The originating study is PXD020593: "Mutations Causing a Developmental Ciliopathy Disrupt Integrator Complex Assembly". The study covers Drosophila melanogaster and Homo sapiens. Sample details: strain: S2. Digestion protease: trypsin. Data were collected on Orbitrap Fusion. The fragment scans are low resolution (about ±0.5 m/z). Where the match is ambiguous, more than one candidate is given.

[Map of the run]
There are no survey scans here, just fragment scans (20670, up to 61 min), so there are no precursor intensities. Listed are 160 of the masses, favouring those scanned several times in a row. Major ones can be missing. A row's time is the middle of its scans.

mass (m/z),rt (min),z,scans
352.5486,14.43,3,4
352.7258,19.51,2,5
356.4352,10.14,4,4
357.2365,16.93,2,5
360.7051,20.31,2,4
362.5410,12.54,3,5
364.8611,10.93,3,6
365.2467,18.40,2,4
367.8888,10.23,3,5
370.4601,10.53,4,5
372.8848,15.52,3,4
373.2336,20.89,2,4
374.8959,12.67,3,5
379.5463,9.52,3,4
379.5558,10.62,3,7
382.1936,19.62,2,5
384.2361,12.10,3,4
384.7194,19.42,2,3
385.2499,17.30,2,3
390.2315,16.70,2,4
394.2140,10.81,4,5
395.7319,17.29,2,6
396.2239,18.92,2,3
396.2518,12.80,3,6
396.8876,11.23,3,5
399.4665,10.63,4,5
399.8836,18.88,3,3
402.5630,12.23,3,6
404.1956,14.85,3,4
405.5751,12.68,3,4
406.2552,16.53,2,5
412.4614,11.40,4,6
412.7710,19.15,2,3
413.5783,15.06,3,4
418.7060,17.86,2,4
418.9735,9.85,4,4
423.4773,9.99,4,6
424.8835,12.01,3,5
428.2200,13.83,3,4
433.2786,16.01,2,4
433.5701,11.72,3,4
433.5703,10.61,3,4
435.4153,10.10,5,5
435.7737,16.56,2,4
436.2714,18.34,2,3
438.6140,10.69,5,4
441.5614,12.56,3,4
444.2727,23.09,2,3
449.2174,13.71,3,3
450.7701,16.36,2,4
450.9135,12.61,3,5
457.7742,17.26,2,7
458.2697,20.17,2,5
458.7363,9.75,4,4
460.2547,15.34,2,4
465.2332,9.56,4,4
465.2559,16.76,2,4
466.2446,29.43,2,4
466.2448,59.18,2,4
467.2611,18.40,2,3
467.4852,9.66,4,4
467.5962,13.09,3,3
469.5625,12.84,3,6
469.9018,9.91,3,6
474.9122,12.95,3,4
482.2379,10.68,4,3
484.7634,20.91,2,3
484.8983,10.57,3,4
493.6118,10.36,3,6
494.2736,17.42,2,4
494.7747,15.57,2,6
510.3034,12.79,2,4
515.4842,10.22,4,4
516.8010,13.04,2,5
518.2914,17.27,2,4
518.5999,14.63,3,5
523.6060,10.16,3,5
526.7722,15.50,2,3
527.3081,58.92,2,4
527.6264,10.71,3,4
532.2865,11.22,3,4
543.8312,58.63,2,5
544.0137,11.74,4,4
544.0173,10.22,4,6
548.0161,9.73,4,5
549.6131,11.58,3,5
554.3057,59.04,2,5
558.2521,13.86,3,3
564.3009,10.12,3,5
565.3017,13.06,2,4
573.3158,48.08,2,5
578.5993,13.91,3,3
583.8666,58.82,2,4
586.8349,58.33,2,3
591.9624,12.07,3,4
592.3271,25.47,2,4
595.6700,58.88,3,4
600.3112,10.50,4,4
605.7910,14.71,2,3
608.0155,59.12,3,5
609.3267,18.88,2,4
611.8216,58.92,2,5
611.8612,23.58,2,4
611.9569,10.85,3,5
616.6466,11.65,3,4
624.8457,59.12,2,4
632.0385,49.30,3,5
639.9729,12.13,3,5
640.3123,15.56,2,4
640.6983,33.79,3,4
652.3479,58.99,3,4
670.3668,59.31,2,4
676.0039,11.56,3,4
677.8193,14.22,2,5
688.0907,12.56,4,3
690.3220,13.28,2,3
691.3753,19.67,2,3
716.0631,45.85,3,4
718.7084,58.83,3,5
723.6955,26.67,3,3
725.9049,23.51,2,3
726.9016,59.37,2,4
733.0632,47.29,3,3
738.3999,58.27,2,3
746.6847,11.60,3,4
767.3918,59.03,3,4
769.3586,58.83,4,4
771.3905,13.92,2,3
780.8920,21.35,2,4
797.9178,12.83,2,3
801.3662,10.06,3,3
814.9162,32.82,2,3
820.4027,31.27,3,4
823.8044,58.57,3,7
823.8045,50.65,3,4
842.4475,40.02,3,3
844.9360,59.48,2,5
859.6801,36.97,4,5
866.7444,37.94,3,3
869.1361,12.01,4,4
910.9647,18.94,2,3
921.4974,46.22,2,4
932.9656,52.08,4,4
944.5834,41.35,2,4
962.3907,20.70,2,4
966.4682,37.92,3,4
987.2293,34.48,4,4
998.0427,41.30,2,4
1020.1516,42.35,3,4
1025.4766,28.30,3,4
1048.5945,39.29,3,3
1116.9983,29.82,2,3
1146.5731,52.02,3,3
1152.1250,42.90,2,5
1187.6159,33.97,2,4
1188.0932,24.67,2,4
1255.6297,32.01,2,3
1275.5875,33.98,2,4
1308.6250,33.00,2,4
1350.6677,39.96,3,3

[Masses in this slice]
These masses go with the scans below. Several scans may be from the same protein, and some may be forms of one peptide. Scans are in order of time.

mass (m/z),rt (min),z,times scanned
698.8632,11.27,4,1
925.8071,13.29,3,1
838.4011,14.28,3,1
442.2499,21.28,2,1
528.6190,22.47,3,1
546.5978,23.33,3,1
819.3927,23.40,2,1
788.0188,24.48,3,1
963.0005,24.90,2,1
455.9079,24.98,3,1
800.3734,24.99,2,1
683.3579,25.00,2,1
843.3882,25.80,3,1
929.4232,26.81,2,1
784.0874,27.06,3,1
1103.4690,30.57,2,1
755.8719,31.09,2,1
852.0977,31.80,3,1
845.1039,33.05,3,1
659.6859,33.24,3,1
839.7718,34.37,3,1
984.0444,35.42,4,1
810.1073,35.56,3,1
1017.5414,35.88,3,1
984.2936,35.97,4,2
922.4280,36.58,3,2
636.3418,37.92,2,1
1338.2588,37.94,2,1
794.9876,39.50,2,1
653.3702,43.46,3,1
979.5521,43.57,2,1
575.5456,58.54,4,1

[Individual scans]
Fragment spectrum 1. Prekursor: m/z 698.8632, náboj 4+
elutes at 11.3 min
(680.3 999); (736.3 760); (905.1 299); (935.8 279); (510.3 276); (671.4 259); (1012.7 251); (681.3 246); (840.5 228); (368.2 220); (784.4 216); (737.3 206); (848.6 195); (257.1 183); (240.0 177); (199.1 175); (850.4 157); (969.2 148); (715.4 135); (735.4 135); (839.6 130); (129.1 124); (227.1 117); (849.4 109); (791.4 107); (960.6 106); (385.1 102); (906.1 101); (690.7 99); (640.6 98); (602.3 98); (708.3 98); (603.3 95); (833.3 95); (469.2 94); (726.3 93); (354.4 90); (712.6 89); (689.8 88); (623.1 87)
Call: QQQQQQSQLQVQHPQQPQRPPQK (very high)
Marked peaks: 129.1 = y1-H2O or b2^2, 240.0 = b2-NH3, 257.1 = b2 or y2-H2O, 368.2 = b3-NH3, 385.1 = b3, 469.2 = y4, 602.3 = y10^2, 735.4 = y12^2 or y6-H2O, 736.3 = y6-NH3, 737.3 = y6-NH3 iso1, 784.4 = y13^2, 848.6 = y14^2, 850.4 = y7, 905.1 = y15^2, 960.6 = y8-H2O or y16-NH3^2, 969.2 = y16^2, 1012.7 = y17^2

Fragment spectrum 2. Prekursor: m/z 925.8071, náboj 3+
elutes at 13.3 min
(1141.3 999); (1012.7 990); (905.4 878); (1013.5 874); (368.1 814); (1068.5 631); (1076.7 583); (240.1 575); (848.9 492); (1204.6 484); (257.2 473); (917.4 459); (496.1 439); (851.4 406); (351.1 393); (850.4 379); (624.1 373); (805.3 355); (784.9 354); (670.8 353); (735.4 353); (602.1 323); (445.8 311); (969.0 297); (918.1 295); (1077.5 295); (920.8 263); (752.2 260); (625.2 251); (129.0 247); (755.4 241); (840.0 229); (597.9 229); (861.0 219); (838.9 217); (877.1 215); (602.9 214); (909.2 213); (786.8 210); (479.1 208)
Compared with scan 1, this peptide measures about 17.02 Da lighter. The peaks in common include scan 1's y7, y13^2, y14^2, y15^2, y16^2 and y17^2. Moved by the same mass: that scan's b3 to 368.1.
Call: [Gln->pyro-Glu]-QQQQQQSQLQVQHPQQPQRPPQK (very high)
Marked peaks: 129.0 = y1-H2O, 240.1 = b2, 257.2 = y2-H2O, 351.1 = b3-NH3, 368.1 = b3, 479.1 = b4-NH3, 496.1 = b4, 624.1 = b5, 670.8 = y11^2, 752.2 = b6, 784.9 = y13^2, 786.8 = b13^2, 848.9 = y14^2, 850.4 = y7, 877.1 = b22^3, 905.4 = y15^2, 969.0 = y16^2, 1012.7 = y17^2, 1076.7 = y18^2, 1204.6 = y20^2

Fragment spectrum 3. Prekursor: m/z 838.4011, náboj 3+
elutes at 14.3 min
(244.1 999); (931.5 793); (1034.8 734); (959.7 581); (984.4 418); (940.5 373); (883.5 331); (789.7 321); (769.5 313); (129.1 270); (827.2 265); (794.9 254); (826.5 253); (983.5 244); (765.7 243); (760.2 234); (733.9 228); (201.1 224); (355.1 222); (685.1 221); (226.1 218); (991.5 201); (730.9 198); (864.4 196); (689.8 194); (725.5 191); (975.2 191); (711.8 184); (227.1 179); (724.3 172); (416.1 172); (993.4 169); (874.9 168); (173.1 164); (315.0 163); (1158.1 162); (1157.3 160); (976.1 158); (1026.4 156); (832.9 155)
Call: ISSGTTSNNNATETAAEHNAGAGLPK (high)
Marked peaks: 129.1 = y1-H2O, 173.1 = a2 or b4^2, 201.1 = b2, 226.1 = y2-H2O, 244.1 = y2, 689.8 = b14^2, 733.9 = y15^2, 769.5 = y16^2, 826.5 = y17^2, 864.4 = y9, 883.5 = y18^2, 931.5 = y19-H2O^2, 940.5 = y19^2, 984.4 = y20^2, 993.4 = y10, 1034.8 = y21^2, 1157.3 = y24^2

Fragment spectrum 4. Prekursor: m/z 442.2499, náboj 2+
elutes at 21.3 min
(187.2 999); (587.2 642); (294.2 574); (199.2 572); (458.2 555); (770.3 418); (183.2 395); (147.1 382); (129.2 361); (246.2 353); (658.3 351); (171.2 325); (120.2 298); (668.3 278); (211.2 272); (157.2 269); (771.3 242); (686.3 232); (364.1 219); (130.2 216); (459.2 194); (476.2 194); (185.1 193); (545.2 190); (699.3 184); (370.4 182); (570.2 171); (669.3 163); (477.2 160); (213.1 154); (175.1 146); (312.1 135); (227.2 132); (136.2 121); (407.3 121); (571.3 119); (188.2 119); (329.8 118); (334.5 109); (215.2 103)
Call: IAEYLFK (very high)
Marked peaks: 120.2 = imm F, 136.2 = imm Y, 147.1 = y1, 157.2 = a2, 185.1 = b2, 294.2 = y2, 407.3 = y3, 570.2 = y4, 699.3 = y5, 770.3 = y6, 771.3 = y6 iso1

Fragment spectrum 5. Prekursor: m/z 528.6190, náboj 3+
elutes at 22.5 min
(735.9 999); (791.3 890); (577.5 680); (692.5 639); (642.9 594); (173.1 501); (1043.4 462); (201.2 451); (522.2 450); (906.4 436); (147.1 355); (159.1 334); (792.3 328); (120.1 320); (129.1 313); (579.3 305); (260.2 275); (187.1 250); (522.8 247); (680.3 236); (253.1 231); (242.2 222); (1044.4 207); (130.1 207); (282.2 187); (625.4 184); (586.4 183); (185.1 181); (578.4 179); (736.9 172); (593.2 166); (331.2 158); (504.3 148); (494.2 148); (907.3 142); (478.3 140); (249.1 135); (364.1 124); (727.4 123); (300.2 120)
Call: LSVLQHDPDTFALK (very high)
Marked peaks: 120.1 = imm F, 129.1 = y1-H2O, 147.1 = y1, 173.1 = a2, 201.2 = b2, 242.2 = y2-H2O, 260.2 = y2, 282.2 = b3-H2O, 300.2 = b3, 331.2 = y3, 478.3 = y4, 494.2 = b9-H2O^2, 522.2 = y9^2, 579.3 = y5, 586.4 = y10^2, 642.9 = y11^2, 692.5 = y12^2, 735.9 = y13^2, 791.3 = y7, 792.3 = y7 iso1, 906.4 = y8, 907.3 = y8 iso1, 1043.4 = y9, 1044.4 = y9 iso1

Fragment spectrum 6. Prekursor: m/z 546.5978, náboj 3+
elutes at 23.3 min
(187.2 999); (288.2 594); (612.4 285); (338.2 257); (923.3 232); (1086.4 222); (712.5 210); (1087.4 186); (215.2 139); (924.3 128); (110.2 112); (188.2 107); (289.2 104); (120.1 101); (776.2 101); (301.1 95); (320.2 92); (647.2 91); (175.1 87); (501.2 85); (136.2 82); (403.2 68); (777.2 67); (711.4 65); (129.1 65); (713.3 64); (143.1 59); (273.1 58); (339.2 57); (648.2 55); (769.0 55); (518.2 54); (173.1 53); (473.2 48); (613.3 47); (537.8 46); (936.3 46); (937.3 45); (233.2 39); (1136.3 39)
Call: TLSLHYFEEDDIR (very high)
Marked peaks: 110.2 = imm H, 120.1 = imm F, 136.2 = imm Y, 175.1 = y1, 187.2 = a2, 215.2 = b2, 288.2 = y2, 403.2 = y3, 501.2 = y4-NH3, 518.2 = y4, 612.4 = y9^2, 647.2 = y5, 712.5 = y11^2, 769.0 = y12^2, 776.2 = y6, 923.3 = y7, 924.3 = y7 iso1, 1086.4 = y8, 1087.4 = y8 iso1

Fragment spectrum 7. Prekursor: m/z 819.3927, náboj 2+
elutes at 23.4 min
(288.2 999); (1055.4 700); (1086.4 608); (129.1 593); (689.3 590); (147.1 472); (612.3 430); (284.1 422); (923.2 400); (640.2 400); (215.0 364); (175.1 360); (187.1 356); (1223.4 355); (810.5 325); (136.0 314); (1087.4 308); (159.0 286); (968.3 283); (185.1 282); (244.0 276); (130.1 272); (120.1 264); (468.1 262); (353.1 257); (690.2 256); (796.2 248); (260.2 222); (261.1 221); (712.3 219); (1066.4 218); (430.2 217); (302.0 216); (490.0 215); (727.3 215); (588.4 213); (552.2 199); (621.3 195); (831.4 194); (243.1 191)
Same neutral mass as scan 6, at another charge and at about the same time. The peaks in common include scan 6's b2, y1, y2, y7, y8, y9^2 and y11^2.
Call: TLSLHYFEEDDIR (very high)
Marked peaks: 120.1 = imm F, 136.0 = imm Y, 175.1 = y1, 187.1 = a2, 215.0 = b2, 284.1 = b3-H2O, 288.2 = y2, 302.0 = b3, 552.2 = b5, 612.3 = y9^2, 712.3 = y11^2, 810.5 = precursor-H2O^2, 923.2 = y7, 1086.4 = y8, 1087.4 = y8 iso1, 1223.4 = y9

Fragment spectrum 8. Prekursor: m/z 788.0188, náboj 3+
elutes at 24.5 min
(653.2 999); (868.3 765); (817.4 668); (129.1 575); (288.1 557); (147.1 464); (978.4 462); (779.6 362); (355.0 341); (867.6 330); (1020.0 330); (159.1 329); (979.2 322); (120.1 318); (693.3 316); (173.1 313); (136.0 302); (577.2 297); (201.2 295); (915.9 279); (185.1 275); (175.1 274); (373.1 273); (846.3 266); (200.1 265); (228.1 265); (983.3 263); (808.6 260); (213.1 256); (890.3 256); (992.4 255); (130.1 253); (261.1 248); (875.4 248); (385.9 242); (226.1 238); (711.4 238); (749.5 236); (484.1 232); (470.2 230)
Call: GDDINLTGSSNSAFGHSFGGYMK (high)
Marked peaks: 120.1 = imm F, 129.1 = y1-H2O, 136.0 = imm Y, 147.1 = y1, 173.1 = b2, 201.2 = b4^2, 261.1 = y2-NH3, 288.1 = b3, 373.1 = a4, 711.4 = b7-H2O, 817.4 = y16^2, 868.3 = y17^2, 983.3 = y9

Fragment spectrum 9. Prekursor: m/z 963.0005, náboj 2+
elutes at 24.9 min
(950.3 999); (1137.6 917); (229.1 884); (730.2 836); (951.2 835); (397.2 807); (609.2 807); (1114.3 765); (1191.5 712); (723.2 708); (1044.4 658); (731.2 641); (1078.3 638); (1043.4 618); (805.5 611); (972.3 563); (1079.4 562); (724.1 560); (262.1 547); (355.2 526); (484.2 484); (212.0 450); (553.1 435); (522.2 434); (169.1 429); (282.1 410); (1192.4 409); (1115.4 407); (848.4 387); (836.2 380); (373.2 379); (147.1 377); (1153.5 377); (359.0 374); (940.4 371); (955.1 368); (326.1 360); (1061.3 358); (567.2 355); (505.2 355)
Call: AMLPALDVAANQPQSATAR (high)
Marked peaks: 484.2 = b5, 505.2 = y5, 522.2 = y10^2, 730.2 = y7, 805.5 = y16^2, 972.3 = y9, 1043.4 = y10, 1114.3 = y11, 1115.4 = y11 iso1

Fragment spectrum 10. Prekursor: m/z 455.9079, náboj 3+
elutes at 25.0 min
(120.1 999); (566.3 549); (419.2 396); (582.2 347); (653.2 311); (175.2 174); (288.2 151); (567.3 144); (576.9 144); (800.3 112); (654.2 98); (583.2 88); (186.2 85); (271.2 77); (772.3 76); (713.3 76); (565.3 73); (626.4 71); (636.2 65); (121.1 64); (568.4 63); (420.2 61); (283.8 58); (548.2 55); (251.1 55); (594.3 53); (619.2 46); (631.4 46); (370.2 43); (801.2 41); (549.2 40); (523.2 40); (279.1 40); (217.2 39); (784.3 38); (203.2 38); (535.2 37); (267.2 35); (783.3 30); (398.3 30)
Call: NVRPDAFFMLR (very high)
Marked peaks: 120.1 = imm F, 175.2 = y1, 271.2 = y2-NH3, 288.2 = y2, 370.2 = b3, 419.2 = y3, 420.2 = y3 iso1, 548.2 = y4-H2O, 565.3 = b5-NH3, 566.3 = y4, 567.3 = y4 iso1, 576.9 = y9^2, 582.2 = b5, 583.2 = b5 iso1, 626.4 = y10^2, 636.2 = b6-NH3, 653.2 = b6, 654.2 = b6 iso1, 713.3 = y5, 800.3 = b7, 801.2 = b7 iso1

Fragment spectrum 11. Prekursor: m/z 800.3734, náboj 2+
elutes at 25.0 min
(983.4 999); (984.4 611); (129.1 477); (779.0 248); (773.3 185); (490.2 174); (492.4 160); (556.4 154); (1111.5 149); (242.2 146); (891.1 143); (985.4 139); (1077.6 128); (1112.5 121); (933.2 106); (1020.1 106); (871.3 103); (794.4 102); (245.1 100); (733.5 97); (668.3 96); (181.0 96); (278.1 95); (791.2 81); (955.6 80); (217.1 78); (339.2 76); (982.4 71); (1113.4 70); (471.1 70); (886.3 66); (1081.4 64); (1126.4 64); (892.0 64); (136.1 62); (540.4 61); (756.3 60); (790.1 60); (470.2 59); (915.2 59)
Call: QSGTLEIYSMPDMK (high)
Marked peaks: 129.1 = y1-H2O, 136.1 = imm Y, 245.1 = a3, 278.1 = y2, 470.2 = b5-NH3, 490.2 = y4, 791.2 = precursor-H2O^2, 871.3 = y7, 984.4 = y8, 985.4 = y8 iso1

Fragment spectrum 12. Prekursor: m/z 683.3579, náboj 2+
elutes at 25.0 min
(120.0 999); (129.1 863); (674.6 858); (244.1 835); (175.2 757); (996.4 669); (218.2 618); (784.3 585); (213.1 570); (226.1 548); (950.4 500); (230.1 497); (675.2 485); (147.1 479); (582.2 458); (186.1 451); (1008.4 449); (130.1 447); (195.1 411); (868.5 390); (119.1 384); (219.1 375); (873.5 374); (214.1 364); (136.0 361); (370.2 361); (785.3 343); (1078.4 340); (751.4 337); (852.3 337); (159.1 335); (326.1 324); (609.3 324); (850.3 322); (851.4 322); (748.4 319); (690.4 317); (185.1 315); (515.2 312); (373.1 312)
Same neutral mass as scan 10, in a different charge state and at about the same time. Shared peaks include scan 10's b3, b5 and y1.
Call: NVRPDAFFMLR (very high)
Marked peaks: 120.0 = imm F, 175.2 = y1, 186.1 = a2, 370.2 = b3, 582.2 = b5, 674.6 = precursor-H2O^2, 784.3 = y6, 785.3 = y6 iso1, 996.4 = y8, 1078.4 = b9

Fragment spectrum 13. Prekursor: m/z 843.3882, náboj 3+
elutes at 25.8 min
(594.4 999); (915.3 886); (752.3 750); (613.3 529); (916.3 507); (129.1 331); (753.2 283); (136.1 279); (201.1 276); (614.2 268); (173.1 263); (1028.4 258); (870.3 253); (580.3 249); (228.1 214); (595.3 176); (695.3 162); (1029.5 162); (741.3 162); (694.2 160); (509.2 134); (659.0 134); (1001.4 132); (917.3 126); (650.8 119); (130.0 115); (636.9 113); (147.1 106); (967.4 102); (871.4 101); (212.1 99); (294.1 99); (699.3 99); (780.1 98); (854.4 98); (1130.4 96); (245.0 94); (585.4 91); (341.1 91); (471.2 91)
Call: AEPNMKVEDEEDLLYGDAGSAFK (very high)
Marked peaks: 129.1 = y1-H2O, 136.1 = imm Y, 147.1 = y1, 173.1 = a2, 201.1 = b2, 294.1 = y2, 509.2 = y5, 580.3 = y6, 636.9 = b11^2, 694.2 = b12^2, 695.3 = y7, 752.3 = y8, 753.2 = y8 iso1, 915.3 = y9, 916.3 = y9 iso1, 1001.4 = b18-H2O^2, 1028.4 = y10, 1029.5 = y10 iso1

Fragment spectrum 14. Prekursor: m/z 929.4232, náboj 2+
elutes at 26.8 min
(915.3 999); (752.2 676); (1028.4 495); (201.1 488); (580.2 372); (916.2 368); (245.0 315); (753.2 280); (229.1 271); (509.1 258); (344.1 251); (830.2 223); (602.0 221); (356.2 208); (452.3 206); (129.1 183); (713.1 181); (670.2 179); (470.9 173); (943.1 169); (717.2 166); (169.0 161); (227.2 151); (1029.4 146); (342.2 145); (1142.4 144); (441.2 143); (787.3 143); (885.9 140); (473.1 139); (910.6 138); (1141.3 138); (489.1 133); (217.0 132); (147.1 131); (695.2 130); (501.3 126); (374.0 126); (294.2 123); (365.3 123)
Compared with scan 13, this peptide measures about 670.31 Da lighter. Recurring here: scan 13's y1, y2, y5, y6, y7, y8, y9 and y10.
Call: VEDEEDLLYGDAGSAFK (very high)
Marked peaks: 129.1 = y1-H2O, 147.1 = y1, 201.1 = a2, 229.1 = b2, 294.2 = y2, 344.1 = b3, 452.3 = y4, 473.1 = b4, 509.1 = y5, 580.2 = y6, 602.0 = b5, 695.2 = y7, 717.2 = b6, 752.2 = y8, 753.2 = y8 iso1, 830.2 = b7, 915.3 = y9, 916.2 = y9 iso1, 1028.4 = y10, 1029.4 = y10 iso1, 1141.3 = y11

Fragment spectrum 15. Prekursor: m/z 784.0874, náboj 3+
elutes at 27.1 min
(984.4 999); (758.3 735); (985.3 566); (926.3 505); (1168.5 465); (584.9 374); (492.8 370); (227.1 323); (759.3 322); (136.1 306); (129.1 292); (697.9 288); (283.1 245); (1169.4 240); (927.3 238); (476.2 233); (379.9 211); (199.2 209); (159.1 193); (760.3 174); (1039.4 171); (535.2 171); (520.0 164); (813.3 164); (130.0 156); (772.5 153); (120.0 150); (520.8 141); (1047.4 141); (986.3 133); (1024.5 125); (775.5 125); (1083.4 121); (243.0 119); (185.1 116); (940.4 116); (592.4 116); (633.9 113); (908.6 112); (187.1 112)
Call: GNIHIYDIIEVVPEPGKPMTK (very high)
Marked peaks: 129.1 = y1-H2O, 136.1 = imm Y, 379.9 = y7^2, 476.2 = y4, 492.8 = y9^2, 520.0 = b9^2, 535.2 = b5, 584.9 = b10^2, 758.3 = y7, 759.3 = y7 iso1, 813.3 = b7, 908.6 = y16^2, 926.3 = b8, 927.3 = b8 iso1, 984.4 = y9, 985.3 = y9 iso1, 1024.5 = y18-H2O^2, 1039.4 = b9, 1083.4 = y10, 1168.5 = b10, 1169.4 = b10 iso1

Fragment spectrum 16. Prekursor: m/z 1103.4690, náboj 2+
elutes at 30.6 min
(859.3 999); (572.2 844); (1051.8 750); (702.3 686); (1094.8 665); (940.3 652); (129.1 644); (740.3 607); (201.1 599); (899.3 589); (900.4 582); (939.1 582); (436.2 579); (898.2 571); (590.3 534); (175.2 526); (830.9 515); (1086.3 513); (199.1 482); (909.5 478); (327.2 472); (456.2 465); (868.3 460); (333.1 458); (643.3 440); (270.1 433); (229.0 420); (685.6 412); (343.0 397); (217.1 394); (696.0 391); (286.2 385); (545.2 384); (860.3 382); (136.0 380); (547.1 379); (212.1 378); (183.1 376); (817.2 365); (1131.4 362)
Call: no reliable match

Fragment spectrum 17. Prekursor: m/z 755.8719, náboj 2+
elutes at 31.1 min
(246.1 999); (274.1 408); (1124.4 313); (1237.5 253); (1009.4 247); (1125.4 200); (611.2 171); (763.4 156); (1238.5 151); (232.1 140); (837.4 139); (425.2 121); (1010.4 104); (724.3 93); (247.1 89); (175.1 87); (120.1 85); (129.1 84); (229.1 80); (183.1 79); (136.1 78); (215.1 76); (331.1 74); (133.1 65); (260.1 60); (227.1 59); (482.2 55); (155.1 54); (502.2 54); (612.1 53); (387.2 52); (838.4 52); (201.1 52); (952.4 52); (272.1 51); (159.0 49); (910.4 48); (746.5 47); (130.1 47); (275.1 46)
Call: C[Carbamidomethyl]IIDGDLIWSYR (very high)
Marked peaks: 133.1 = a1, 136.1 = imm Y, 159.0 = imm W, 175.1 = y1, 246.1 = a2, 274.1 = b2, 387.2 = b3, 425.2 = y3, 502.2 = b4, 611.2 = y4, 612.1 = y4 iso1, 724.3 = y5, 837.4 = y6, 838.4 = y6 iso1, 952.4 = y7, 1009.4 = y8, 1010.4 = y8 iso1, 1124.4 = y9, 1125.4 = y9 iso1, 1237.5 = y10, 1238.5 = y10 iso1

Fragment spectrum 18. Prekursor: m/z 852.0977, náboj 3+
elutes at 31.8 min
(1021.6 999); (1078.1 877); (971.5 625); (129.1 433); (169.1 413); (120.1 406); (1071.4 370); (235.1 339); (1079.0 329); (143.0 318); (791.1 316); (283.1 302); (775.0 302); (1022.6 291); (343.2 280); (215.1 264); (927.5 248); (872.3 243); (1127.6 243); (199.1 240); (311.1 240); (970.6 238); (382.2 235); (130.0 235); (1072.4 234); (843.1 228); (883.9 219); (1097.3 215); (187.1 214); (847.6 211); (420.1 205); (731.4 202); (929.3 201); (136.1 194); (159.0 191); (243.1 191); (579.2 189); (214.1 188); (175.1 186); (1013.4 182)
Call: AAASVLTSC[Carbamidomethyl]IC[Carbamidomethyl]VLHSEYIFLGSR (very high)
Marked peaks: 120.1 = imm F, 136.1 = imm Y, 143.0 = b2, 175.1 = y1, 214.1 = b3, 283.1 = b4-H2O, 382.2 = b5-H2O, 579.2 = y5, 791.1 = y13^2, 847.6 = y14^2, 927.5 = y15^2, 1021.6 = y17^2, 1071.4 = y9, 1072.4 = y9 iso1, 1078.1 = y18^2, 1127.6 = y19^2

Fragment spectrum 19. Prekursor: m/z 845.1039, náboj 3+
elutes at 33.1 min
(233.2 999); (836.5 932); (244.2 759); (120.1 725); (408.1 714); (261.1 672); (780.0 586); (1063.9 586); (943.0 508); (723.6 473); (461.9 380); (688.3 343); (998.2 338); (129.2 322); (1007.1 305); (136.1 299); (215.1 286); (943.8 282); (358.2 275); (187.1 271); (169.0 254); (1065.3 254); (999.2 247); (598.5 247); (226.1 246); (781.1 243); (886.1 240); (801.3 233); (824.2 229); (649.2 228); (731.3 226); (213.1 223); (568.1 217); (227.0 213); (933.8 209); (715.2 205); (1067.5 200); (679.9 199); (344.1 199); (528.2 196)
Call: FLM[Oxidation]LQNVLLSYQEHLC[Carbamidomethyl]GLNPK (very high)
Marked peaks: 120.1 = imm F, 136.1 = imm Y, 226.1 = y2-H2O, 233.2 = a2, 244.2 = y2, 261.1 = b2, 358.2 = y3, 408.1 = b3, 528.2 = y5, 598.5 = y10^2, 649.2 = b5, 679.9 = y11^2, 688.3 = y6, 723.6 = y12^2, 780.0 = y13^2, 801.3 = y7, 836.5 = y14^2, 886.1 = y15^2, 943.0 = y16^2, 1007.1 = y17^2, 1063.9 = y18^2, 1067.5 = y9

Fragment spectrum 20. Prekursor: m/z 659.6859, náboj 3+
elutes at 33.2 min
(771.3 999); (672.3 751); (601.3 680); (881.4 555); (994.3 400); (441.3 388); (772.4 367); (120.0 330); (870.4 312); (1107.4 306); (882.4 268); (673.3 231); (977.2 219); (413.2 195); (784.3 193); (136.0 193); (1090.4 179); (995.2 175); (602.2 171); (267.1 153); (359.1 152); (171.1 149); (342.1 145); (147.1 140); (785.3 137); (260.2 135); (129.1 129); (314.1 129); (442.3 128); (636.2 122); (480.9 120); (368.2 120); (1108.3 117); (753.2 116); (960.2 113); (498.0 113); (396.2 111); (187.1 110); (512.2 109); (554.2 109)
Call: FFNNLDENLVVAGANVLK (very high)
Marked peaks: 120.0 = imm F, 147.1 = y1, 260.2 = y2, 267.1 = a2, 342.1 = y3-NH3, 359.1 = y3, 554.2 = b9^2, 601.3 = y6, 602.2 = y6 iso1, 636.2 = b5, 672.3 = y7, 673.3 = y7 iso1, 771.3 = y8, 772.4 = y8 iso1, 870.4 = y9, 977.2 = b8-NH3, 994.3 = b8, 995.2 = b8 iso1, 1090.4 = b9-NH3, 1107.4 = b9, 1108.3 = b9 iso1

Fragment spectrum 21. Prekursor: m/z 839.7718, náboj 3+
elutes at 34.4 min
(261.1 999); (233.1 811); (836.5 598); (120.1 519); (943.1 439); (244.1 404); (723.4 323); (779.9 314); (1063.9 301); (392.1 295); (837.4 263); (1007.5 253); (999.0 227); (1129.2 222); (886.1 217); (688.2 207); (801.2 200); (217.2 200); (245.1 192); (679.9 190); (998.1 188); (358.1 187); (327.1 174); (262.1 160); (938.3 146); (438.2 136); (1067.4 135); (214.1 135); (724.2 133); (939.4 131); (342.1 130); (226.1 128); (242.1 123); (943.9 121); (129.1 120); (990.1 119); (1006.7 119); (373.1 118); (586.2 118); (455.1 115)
Relative to scan 19, the neutral mass is about 16.00 Da lighter. The peaks in common include scan 19's y11^2, y12^2, y13^2, y14^2, y15^2, y16^2, y17^2 and y18^2. Shifted by that mass: that scan's b3 to 392.1.
Call: FLMLQNVLLSYQEHLC[Carbamidomethyl]GLNPK (very high)
Marked peaks: 120.1 = imm F, 129.1 = y1-H2O, 226.1 = y2-H2O, 233.1 = a2, 244.1 = y2, 261.1 = b2, 358.1 = y3, 392.1 = b3, 679.9 = y11^2, 688.2 = y6, 723.4 = y12^2, 779.9 = y13^2, 801.2 = y7, 836.5 = y14^2, 886.1 = y15^2, 938.3 = y8, 943.1 = y16^2, 998.1 = y17-H2O^2, 1007.5 = y17^2, 1063.9 = y18^2, 1067.4 = y9, 1129.2 = y19^2

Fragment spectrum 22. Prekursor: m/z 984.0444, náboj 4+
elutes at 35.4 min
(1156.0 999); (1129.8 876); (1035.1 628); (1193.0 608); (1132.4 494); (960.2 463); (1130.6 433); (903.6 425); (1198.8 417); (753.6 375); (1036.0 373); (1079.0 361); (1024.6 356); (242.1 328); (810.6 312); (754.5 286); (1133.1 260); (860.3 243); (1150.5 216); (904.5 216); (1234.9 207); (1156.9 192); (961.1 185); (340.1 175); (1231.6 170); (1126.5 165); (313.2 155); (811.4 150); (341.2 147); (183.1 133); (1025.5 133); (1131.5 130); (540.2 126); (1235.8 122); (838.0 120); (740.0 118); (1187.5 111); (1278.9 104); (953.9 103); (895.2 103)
Call: AGIVQAC[Carbamidomethyl]MPQHANSPLPLELSVIGLGLNGERPLLLVR (high)
Marked peaks: 242.1 = b3, 313.2 = a4, 540.2 = b6, 753.6 = y21^3, 810.6 = y15^2, 860.3 = y16^2, 903.6 = y17^2, 960.2 = y18^2 or y27^3, 1024.6 = y19^2, 1035.1 = y29^3, 1079.0 = y30^3, 1129.8 = y21^2, 1132.4 = y31^3, 1156.0 = y32^3, 1198.8 = y33^3, 1231.6 = y34^3, 1234.9 = y23^2

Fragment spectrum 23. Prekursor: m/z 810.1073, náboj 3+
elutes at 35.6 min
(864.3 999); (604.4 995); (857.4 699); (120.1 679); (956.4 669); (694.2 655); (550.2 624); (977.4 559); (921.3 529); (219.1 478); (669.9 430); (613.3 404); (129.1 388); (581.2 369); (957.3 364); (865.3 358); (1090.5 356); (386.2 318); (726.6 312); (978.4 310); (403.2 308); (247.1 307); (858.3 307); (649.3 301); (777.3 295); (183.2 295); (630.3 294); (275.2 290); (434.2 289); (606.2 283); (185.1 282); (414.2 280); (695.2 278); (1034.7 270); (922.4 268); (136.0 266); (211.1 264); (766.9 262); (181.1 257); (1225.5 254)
Call: VGGAEVASGEVPTAILLSQVFQQK (very high)
Marked peaks: 120.1 = imm F, 129.1 = a2 or y1-H2O, 275.2 = y2, 403.2 = y3, 414.2 = b5, 550.2 = y4, 604.4 = b14-H2O^2, 613.3 = b14^2, 649.3 = y5, 669.9 = b15^2, 726.6 = b16^2, 777.3 = y6, 857.4 = b10, 858.3 = b10 iso1, 864.3 = y7, 865.3 = y7 iso1, 956.4 = b11, 957.3 = b11 iso1, 977.4 = y8, 978.4 = y8 iso1, 1090.5 = y9, 1225.5 = b14

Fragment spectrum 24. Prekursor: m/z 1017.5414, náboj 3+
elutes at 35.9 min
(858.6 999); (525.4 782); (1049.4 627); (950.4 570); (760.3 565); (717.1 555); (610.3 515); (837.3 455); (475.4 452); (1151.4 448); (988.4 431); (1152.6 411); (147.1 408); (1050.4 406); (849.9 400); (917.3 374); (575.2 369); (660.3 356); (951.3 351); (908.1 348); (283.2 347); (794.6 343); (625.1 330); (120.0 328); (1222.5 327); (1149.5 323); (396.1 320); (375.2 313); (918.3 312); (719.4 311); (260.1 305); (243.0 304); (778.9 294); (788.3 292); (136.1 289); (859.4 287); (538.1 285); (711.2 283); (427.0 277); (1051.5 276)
Call: HALSESPDIVVATPANLLAYAEAGSVVDLK (very high)
Marked peaks: 136.1 = imm Y, 147.1 = y1, 260.1 = y2, 375.2 = y3, 525.4 = b10^2, 538.1 = b5, 610.3 = b12^2, 625.1 = b6, 660.3 = y6, 717.1 = y7, 788.3 = y8, 837.3 = b8, 858.6 = b17^2, 917.3 = y9, 950.4 = b9 or b19^2, 988.4 = y10, 1049.4 = b10, 1050.4 = b10 iso1, 1151.4 = y11, 1222.5 = y12

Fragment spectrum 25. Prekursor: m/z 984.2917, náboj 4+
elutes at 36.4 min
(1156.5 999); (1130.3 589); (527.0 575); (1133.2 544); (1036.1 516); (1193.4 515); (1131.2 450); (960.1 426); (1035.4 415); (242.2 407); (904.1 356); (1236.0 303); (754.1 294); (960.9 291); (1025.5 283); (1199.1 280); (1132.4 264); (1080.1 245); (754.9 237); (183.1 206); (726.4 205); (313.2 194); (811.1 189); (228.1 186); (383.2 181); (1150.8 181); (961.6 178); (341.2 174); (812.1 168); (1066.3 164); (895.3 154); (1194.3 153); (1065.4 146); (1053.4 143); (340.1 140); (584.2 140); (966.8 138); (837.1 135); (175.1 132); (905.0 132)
Call: AGIVQAC[Carbamidomethyl]MPQHANSPLPLELSVIGLGLN[Deamidated]GERPLLLVR (low)
Marked peaks: 175.1 = y1, 242.2 = b3, 313.2 = a4, 341.2 = b4, 527.0 = y9^2, 754.1 = y21^3, 811.1 = y15^2, 904.1 = y17^2, 1025.5 = y19^2, 1035.4 = y29^3, 1130.3 = y21^2, 1193.4 = b11, 1194.3 = b11 iso1, 1199.1 = y33^3

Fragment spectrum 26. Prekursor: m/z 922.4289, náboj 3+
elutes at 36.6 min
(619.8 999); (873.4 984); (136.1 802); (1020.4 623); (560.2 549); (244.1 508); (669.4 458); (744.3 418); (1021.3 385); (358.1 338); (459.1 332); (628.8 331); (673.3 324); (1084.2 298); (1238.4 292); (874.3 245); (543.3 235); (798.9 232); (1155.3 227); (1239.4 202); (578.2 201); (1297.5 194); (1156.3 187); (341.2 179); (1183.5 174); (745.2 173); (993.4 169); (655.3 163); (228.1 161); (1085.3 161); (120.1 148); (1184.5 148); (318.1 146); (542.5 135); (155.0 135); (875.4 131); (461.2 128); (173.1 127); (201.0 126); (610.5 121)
Call: NFHEDYDYATVLNYFEALTTNPK (very high)
Marked peaks: 120.1 = imm F, 136.1 = imm Y, 244.1 = y2, 358.1 = y3, 459.1 = y4, 461.2 = b7^2, 542.5 = b8^2, 560.2 = y5, 578.2 = b9^2, 628.8 = b10^2, 655.3 = y6-H2O, 669.4 = b11-H2O^2, 673.3 = y6, 744.3 = y7, 745.2 = y7 iso1, 873.4 = y8, 874.3 = y8 iso1, 1020.4 = y9, 1021.3 = y9 iso1, 1084.2 = b8, 1085.3 = b8 iso1, 1155.3 = b9, 1156.3 = b9 iso1, 1183.5 = y10, 1184.5 = y10 iso1, 1238.4 = b10-H2O, 1239.4 = b10-H2O iso1, 1297.5 = y11

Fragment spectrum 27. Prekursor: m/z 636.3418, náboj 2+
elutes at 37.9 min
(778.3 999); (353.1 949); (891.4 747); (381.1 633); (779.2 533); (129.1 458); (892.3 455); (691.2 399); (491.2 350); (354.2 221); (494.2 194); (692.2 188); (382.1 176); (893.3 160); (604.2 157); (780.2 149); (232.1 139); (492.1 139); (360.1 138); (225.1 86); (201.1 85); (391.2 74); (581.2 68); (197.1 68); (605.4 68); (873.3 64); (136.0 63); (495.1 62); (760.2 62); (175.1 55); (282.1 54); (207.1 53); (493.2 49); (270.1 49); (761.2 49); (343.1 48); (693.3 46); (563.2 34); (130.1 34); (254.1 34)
Call: [Gln->pyro-Glu]-QLGVLSSIMQGR (very high)
Marked peaks: 175.1 = y1, 197.1 = a2, 207.1 = b2-H2O, 225.1 = b2, 232.1 = y2, 254.1 = a3, 282.1 = b3, 343.1 = y3-NH3, 353.1 = a4, 360.1 = y3, 381.1 = b4, 382.1 = b4 iso1, 491.2 = y4, 492.1 = y4 iso1, 494.2 = b5, 495.1 = b5 iso1, 563.2 = b6-H2O, 581.2 = b6, 604.2 = y5, 605.4 = y5 iso1, 691.2 = y6, 692.2 = y6 iso1, 760.2 = y7-H2O, 778.3 = y7, 779.2 = y7 iso1, 873.3 = y8-H2O, 891.4 = y8, 892.3 = y8 iso1

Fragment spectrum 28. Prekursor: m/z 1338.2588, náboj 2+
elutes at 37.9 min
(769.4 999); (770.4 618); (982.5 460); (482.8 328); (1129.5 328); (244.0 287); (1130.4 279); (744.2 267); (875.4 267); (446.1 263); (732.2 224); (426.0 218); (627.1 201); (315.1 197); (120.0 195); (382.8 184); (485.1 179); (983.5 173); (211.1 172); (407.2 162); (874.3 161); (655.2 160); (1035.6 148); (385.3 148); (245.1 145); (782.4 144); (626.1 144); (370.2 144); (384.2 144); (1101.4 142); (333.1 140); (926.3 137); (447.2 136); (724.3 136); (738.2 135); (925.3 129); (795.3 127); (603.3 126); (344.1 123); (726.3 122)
Call: AVAQLGWQQPTLIQSTAIPLLLEGK (high)
Marked peaks: 315.1 = y3-H2O, 333.1 = y3, 370.2 = b4, 446.1 = y4, 726.3 = b7, 769.4 = y7, 770.4 = y7 iso1, 982.5 = b9, 983.5 = b9 iso1

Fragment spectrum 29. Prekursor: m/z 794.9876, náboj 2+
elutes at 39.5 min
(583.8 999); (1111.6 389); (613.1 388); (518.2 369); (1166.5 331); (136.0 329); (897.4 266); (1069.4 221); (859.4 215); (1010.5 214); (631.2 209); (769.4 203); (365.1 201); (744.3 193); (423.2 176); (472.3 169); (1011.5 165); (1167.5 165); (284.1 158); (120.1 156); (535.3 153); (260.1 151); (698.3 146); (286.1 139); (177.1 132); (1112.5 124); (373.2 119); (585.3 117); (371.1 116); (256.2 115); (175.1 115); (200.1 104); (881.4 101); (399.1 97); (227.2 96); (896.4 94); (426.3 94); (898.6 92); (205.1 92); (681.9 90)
Call: YSNLTLQALLVLLK (very high)
Marked peaks: 260.1 = y2, 365.1 = b3, 373.2 = y3, 472.3 = y4, 585.3 = y5, 613.1 = y11^2, 698.3 = y6, 769.4 = y7, 897.4 = y8, 898.6 = y8 iso1, 1010.5 = y9, 1011.5 = y9 iso1, 1111.6 = y10, 1112.5 = y10 iso1

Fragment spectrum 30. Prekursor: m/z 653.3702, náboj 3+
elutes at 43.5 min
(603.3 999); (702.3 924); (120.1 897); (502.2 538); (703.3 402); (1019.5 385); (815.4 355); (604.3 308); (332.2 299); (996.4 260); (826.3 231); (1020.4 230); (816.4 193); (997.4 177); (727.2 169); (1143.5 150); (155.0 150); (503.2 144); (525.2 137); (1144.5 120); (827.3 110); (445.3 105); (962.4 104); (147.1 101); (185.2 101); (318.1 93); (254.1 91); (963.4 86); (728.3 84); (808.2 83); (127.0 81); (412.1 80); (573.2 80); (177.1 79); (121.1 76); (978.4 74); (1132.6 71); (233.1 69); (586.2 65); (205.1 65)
Call: GPVSAISDVLGFLVTGLGQK (very high)
Marked peaks: 120.1 = imm F, 127.0 = a2, 147.1 = y1, 155.0 = b2, 254.1 = b3, 332.2 = y3, 412.1 = b5, 445.3 = y4, 502.2 = y5, 503.2 = y5 iso1, 525.2 = b6, 586.2 = y6-NH3, 603.3 = y6, 604.3 = y6 iso1, 702.3 = y7, 703.3 = y7 iso1, 727.2 = b8, 728.3 = b8 iso1, 808.2 = b9-H2O, 815.4 = y8, 816.4 = y8 iso1, 826.3 = b9, 827.3 = b9 iso1, 962.4 = y9, 978.4 = b11-H2O, 996.4 = b11, 997.4 = b11 iso1, 1019.5 = y10, 1020.4 = y10 iso1, 1132.6 = y11, 1143.5 = b12, 1144.5 = b12 iso1

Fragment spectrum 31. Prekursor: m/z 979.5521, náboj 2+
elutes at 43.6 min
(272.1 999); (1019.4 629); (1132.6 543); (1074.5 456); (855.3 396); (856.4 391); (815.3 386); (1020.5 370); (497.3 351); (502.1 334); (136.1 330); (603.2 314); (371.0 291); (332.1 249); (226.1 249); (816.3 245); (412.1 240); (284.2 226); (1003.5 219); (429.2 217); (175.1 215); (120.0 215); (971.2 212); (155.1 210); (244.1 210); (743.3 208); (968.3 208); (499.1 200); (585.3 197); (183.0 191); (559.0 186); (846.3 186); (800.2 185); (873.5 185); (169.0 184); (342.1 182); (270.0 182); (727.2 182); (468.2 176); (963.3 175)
The same neutral mass as scan 30, in a different charge state and at about the same time. Recurring here: scan 30's b5, b8, y3, y5, y6, y8, y10 and y11.
Call: GPVSAISDVLGFLVTGLGQK (high)
Marked peaks: 120.0 = imm F, 155.1 = b2, 226.1 = a3, 332.1 = y3, 412.1 = b5, 497.3 = a6, 502.1 = y5, 585.3 = y6-H2O, 603.2 = y6, 727.2 = b8, 815.3 = y8, 816.3 = y8 iso1, 1019.4 = y10, 1020.5 = y10 iso1, 1132.6 = y11

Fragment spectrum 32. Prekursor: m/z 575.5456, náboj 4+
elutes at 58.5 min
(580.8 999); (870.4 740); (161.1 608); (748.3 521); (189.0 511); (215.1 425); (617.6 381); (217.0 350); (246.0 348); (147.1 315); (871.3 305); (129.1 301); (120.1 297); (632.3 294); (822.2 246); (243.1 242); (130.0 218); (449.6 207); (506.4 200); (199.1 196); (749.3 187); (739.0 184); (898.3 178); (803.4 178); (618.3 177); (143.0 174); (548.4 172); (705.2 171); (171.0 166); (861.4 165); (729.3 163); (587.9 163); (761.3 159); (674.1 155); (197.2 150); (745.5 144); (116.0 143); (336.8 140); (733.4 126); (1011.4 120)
Call: TSELEPFSHFILHEGLSEVK (very high)
Marked peaks: 120.1 = imm F, 129.1 = y1-H2O, 147.1 = y1, 161.1 = a2, 171.0 = b2-H2O, 189.0 = b2, 246.0 = y2, 449.6 = y8^2, 506.4 = y9^2, 548.4 = y14^3, 580.8 = y15^3, 632.3 = y6, 705.2 = y12^2, 733.4 = y19^3, 748.3 = y13^2, 761.3 = y7, 822.2 = y14^2, 861.4 = y15-H2O^2, 870.4 = y15^2, 898.3 = y8, 1011.4 = y9 or b9-NH3

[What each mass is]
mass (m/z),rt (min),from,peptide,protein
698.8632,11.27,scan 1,QQQQQQSQLQVQHPQQPQRPPQK,Ncoa6
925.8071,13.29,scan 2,[Gln->pyro-Glu]-QQQQQQSQLQVQHPQQPQRPPQK,Ncoa6
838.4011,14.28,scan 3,ISSGTTSNNNATETAAEHNAGAGLPK,Ncoa6
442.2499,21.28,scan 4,IAEYLFK,IntS1 (or a close relative)
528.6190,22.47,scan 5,LSVLQHDPDTFALK,Cpsf160
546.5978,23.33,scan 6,TLSLHYFEEDDIR,Cpsf160
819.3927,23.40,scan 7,TLSLHYFEEDDIR,Cpsf160
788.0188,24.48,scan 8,GDDINLTGSSNSAFGHSFGGYMK,Cpsf160
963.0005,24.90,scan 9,AMLPALDVAANQPQSATAR,PRAS40
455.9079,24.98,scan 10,NVRPDAFFMLR,IntS1
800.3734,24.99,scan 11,QSGTLEIYSMPDMK,Cpsf160
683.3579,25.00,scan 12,NVRPDAFFMLR,IntS1
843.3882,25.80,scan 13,AEPNMKVEDEEDLLYGDAGSAFK,Cpsf160
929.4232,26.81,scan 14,VEDEEDLLYGDAGSAFK,Cpsf160
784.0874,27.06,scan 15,GNIHIYDIIEVVPEPGKPMTK,Cpsf160
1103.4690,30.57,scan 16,unknown,-
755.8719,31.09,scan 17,C[Carbamidomethyl]IIDGDLIWSYR,Cpsf160
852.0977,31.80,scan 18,AAASVLTSC[Carbamidomethyl]IC[Carbamidomethyl]VLHSEYIFLGSR,Cpsf160
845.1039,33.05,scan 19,FLM[Oxidation]LQNVLLSYQEHLC[Carbamidomethyl]GLNPK,Cpsf160
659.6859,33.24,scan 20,FFNNLDENLVVAGANVLK,Cpsf160
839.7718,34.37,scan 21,FLMLQNVLLSYQEHLC[Carbamidomethyl]GLNPK,Cpsf160
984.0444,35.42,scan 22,AGIVQAC[Carbamidomethyl]MPQHANSPLPLELSVIGLGLNGERPLLLVR,Cpsf160
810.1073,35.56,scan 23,VGGAEVASGEVPTAILLSQVFQQK,PRAS40
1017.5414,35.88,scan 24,HALSESPDIVVATPANLLAYAEAGSVVDLK,Ddx56
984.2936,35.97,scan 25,AGIVQAC[Carbamidomethyl]MPQHANSPLPLELSVIGLGLN[Deamidated]GERPLLLVR (only a guess),"Cpsf160, if the peptide is right"
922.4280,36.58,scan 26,NFHEDYDYATVLNYFEALTTNPK,IntS1
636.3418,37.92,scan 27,[Gln->pyro-Glu]-QLGVLSSIMQGR,IntS1
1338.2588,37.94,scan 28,AVAQLGWQQPTLIQSTAIPLLLEGK,Ddx56
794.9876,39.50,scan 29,YSNLTLQALLVLLK,Nsf2
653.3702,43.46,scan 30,GPVSAISDVLGFLVTGLGQK,Cpsf160
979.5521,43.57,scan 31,GPVSAISDVLGFLVTGLGQK,Cpsf160
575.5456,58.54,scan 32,TSELEPFSHFILHEGLSEVK,IntS1

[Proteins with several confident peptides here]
- Scans 1, 2 and 3: 2 peptides of Nuclear receptor coactivator 6, isoform F (Ncoa6, A8DYV5). These scans cover residues 889-911 and 1998-2023 of its 2467 residues.
- Scans 4, 10, 12, 26, 27 and 32: 5 peptides of Integrator complex subunit 1 (IntS1, Q9W1C5). These scans cover residues 1504-1533, 1545-1575 and 1702-1713 of its 2053 residues. 1 of the peptides could also come from a close relative.
- Scans 5, 6, 7, 8, 11, 13, 14, 15, 17, 18, 19, 20, 21, 22, 30 and 31: 13 peptides of Cleavage and polyadenylation specificity factor subunit 1 (Cpsf160, Q9V726). These scans cover residues 22-39, 105-131, 376-398, 717-762, 799-812, 846-882, 1150-1170, 1183-1202, 1371-1391 and 1409-1420 of its 1455 residues. Scan 25 may belong here too.
- Scans 9 and 23: 2 peptides of LOBE (PRAS40, Q7JXA2). These scans cover residues 30-53 and 265-283 of its 562 residues.
- Scans 24 and 28: 2 peptides of Probable ATP-dependent RNA helicase DDX56 (Ddx56, Q9VRI0). These scans cover residues 23-47 and 130-159 of its 560 residues.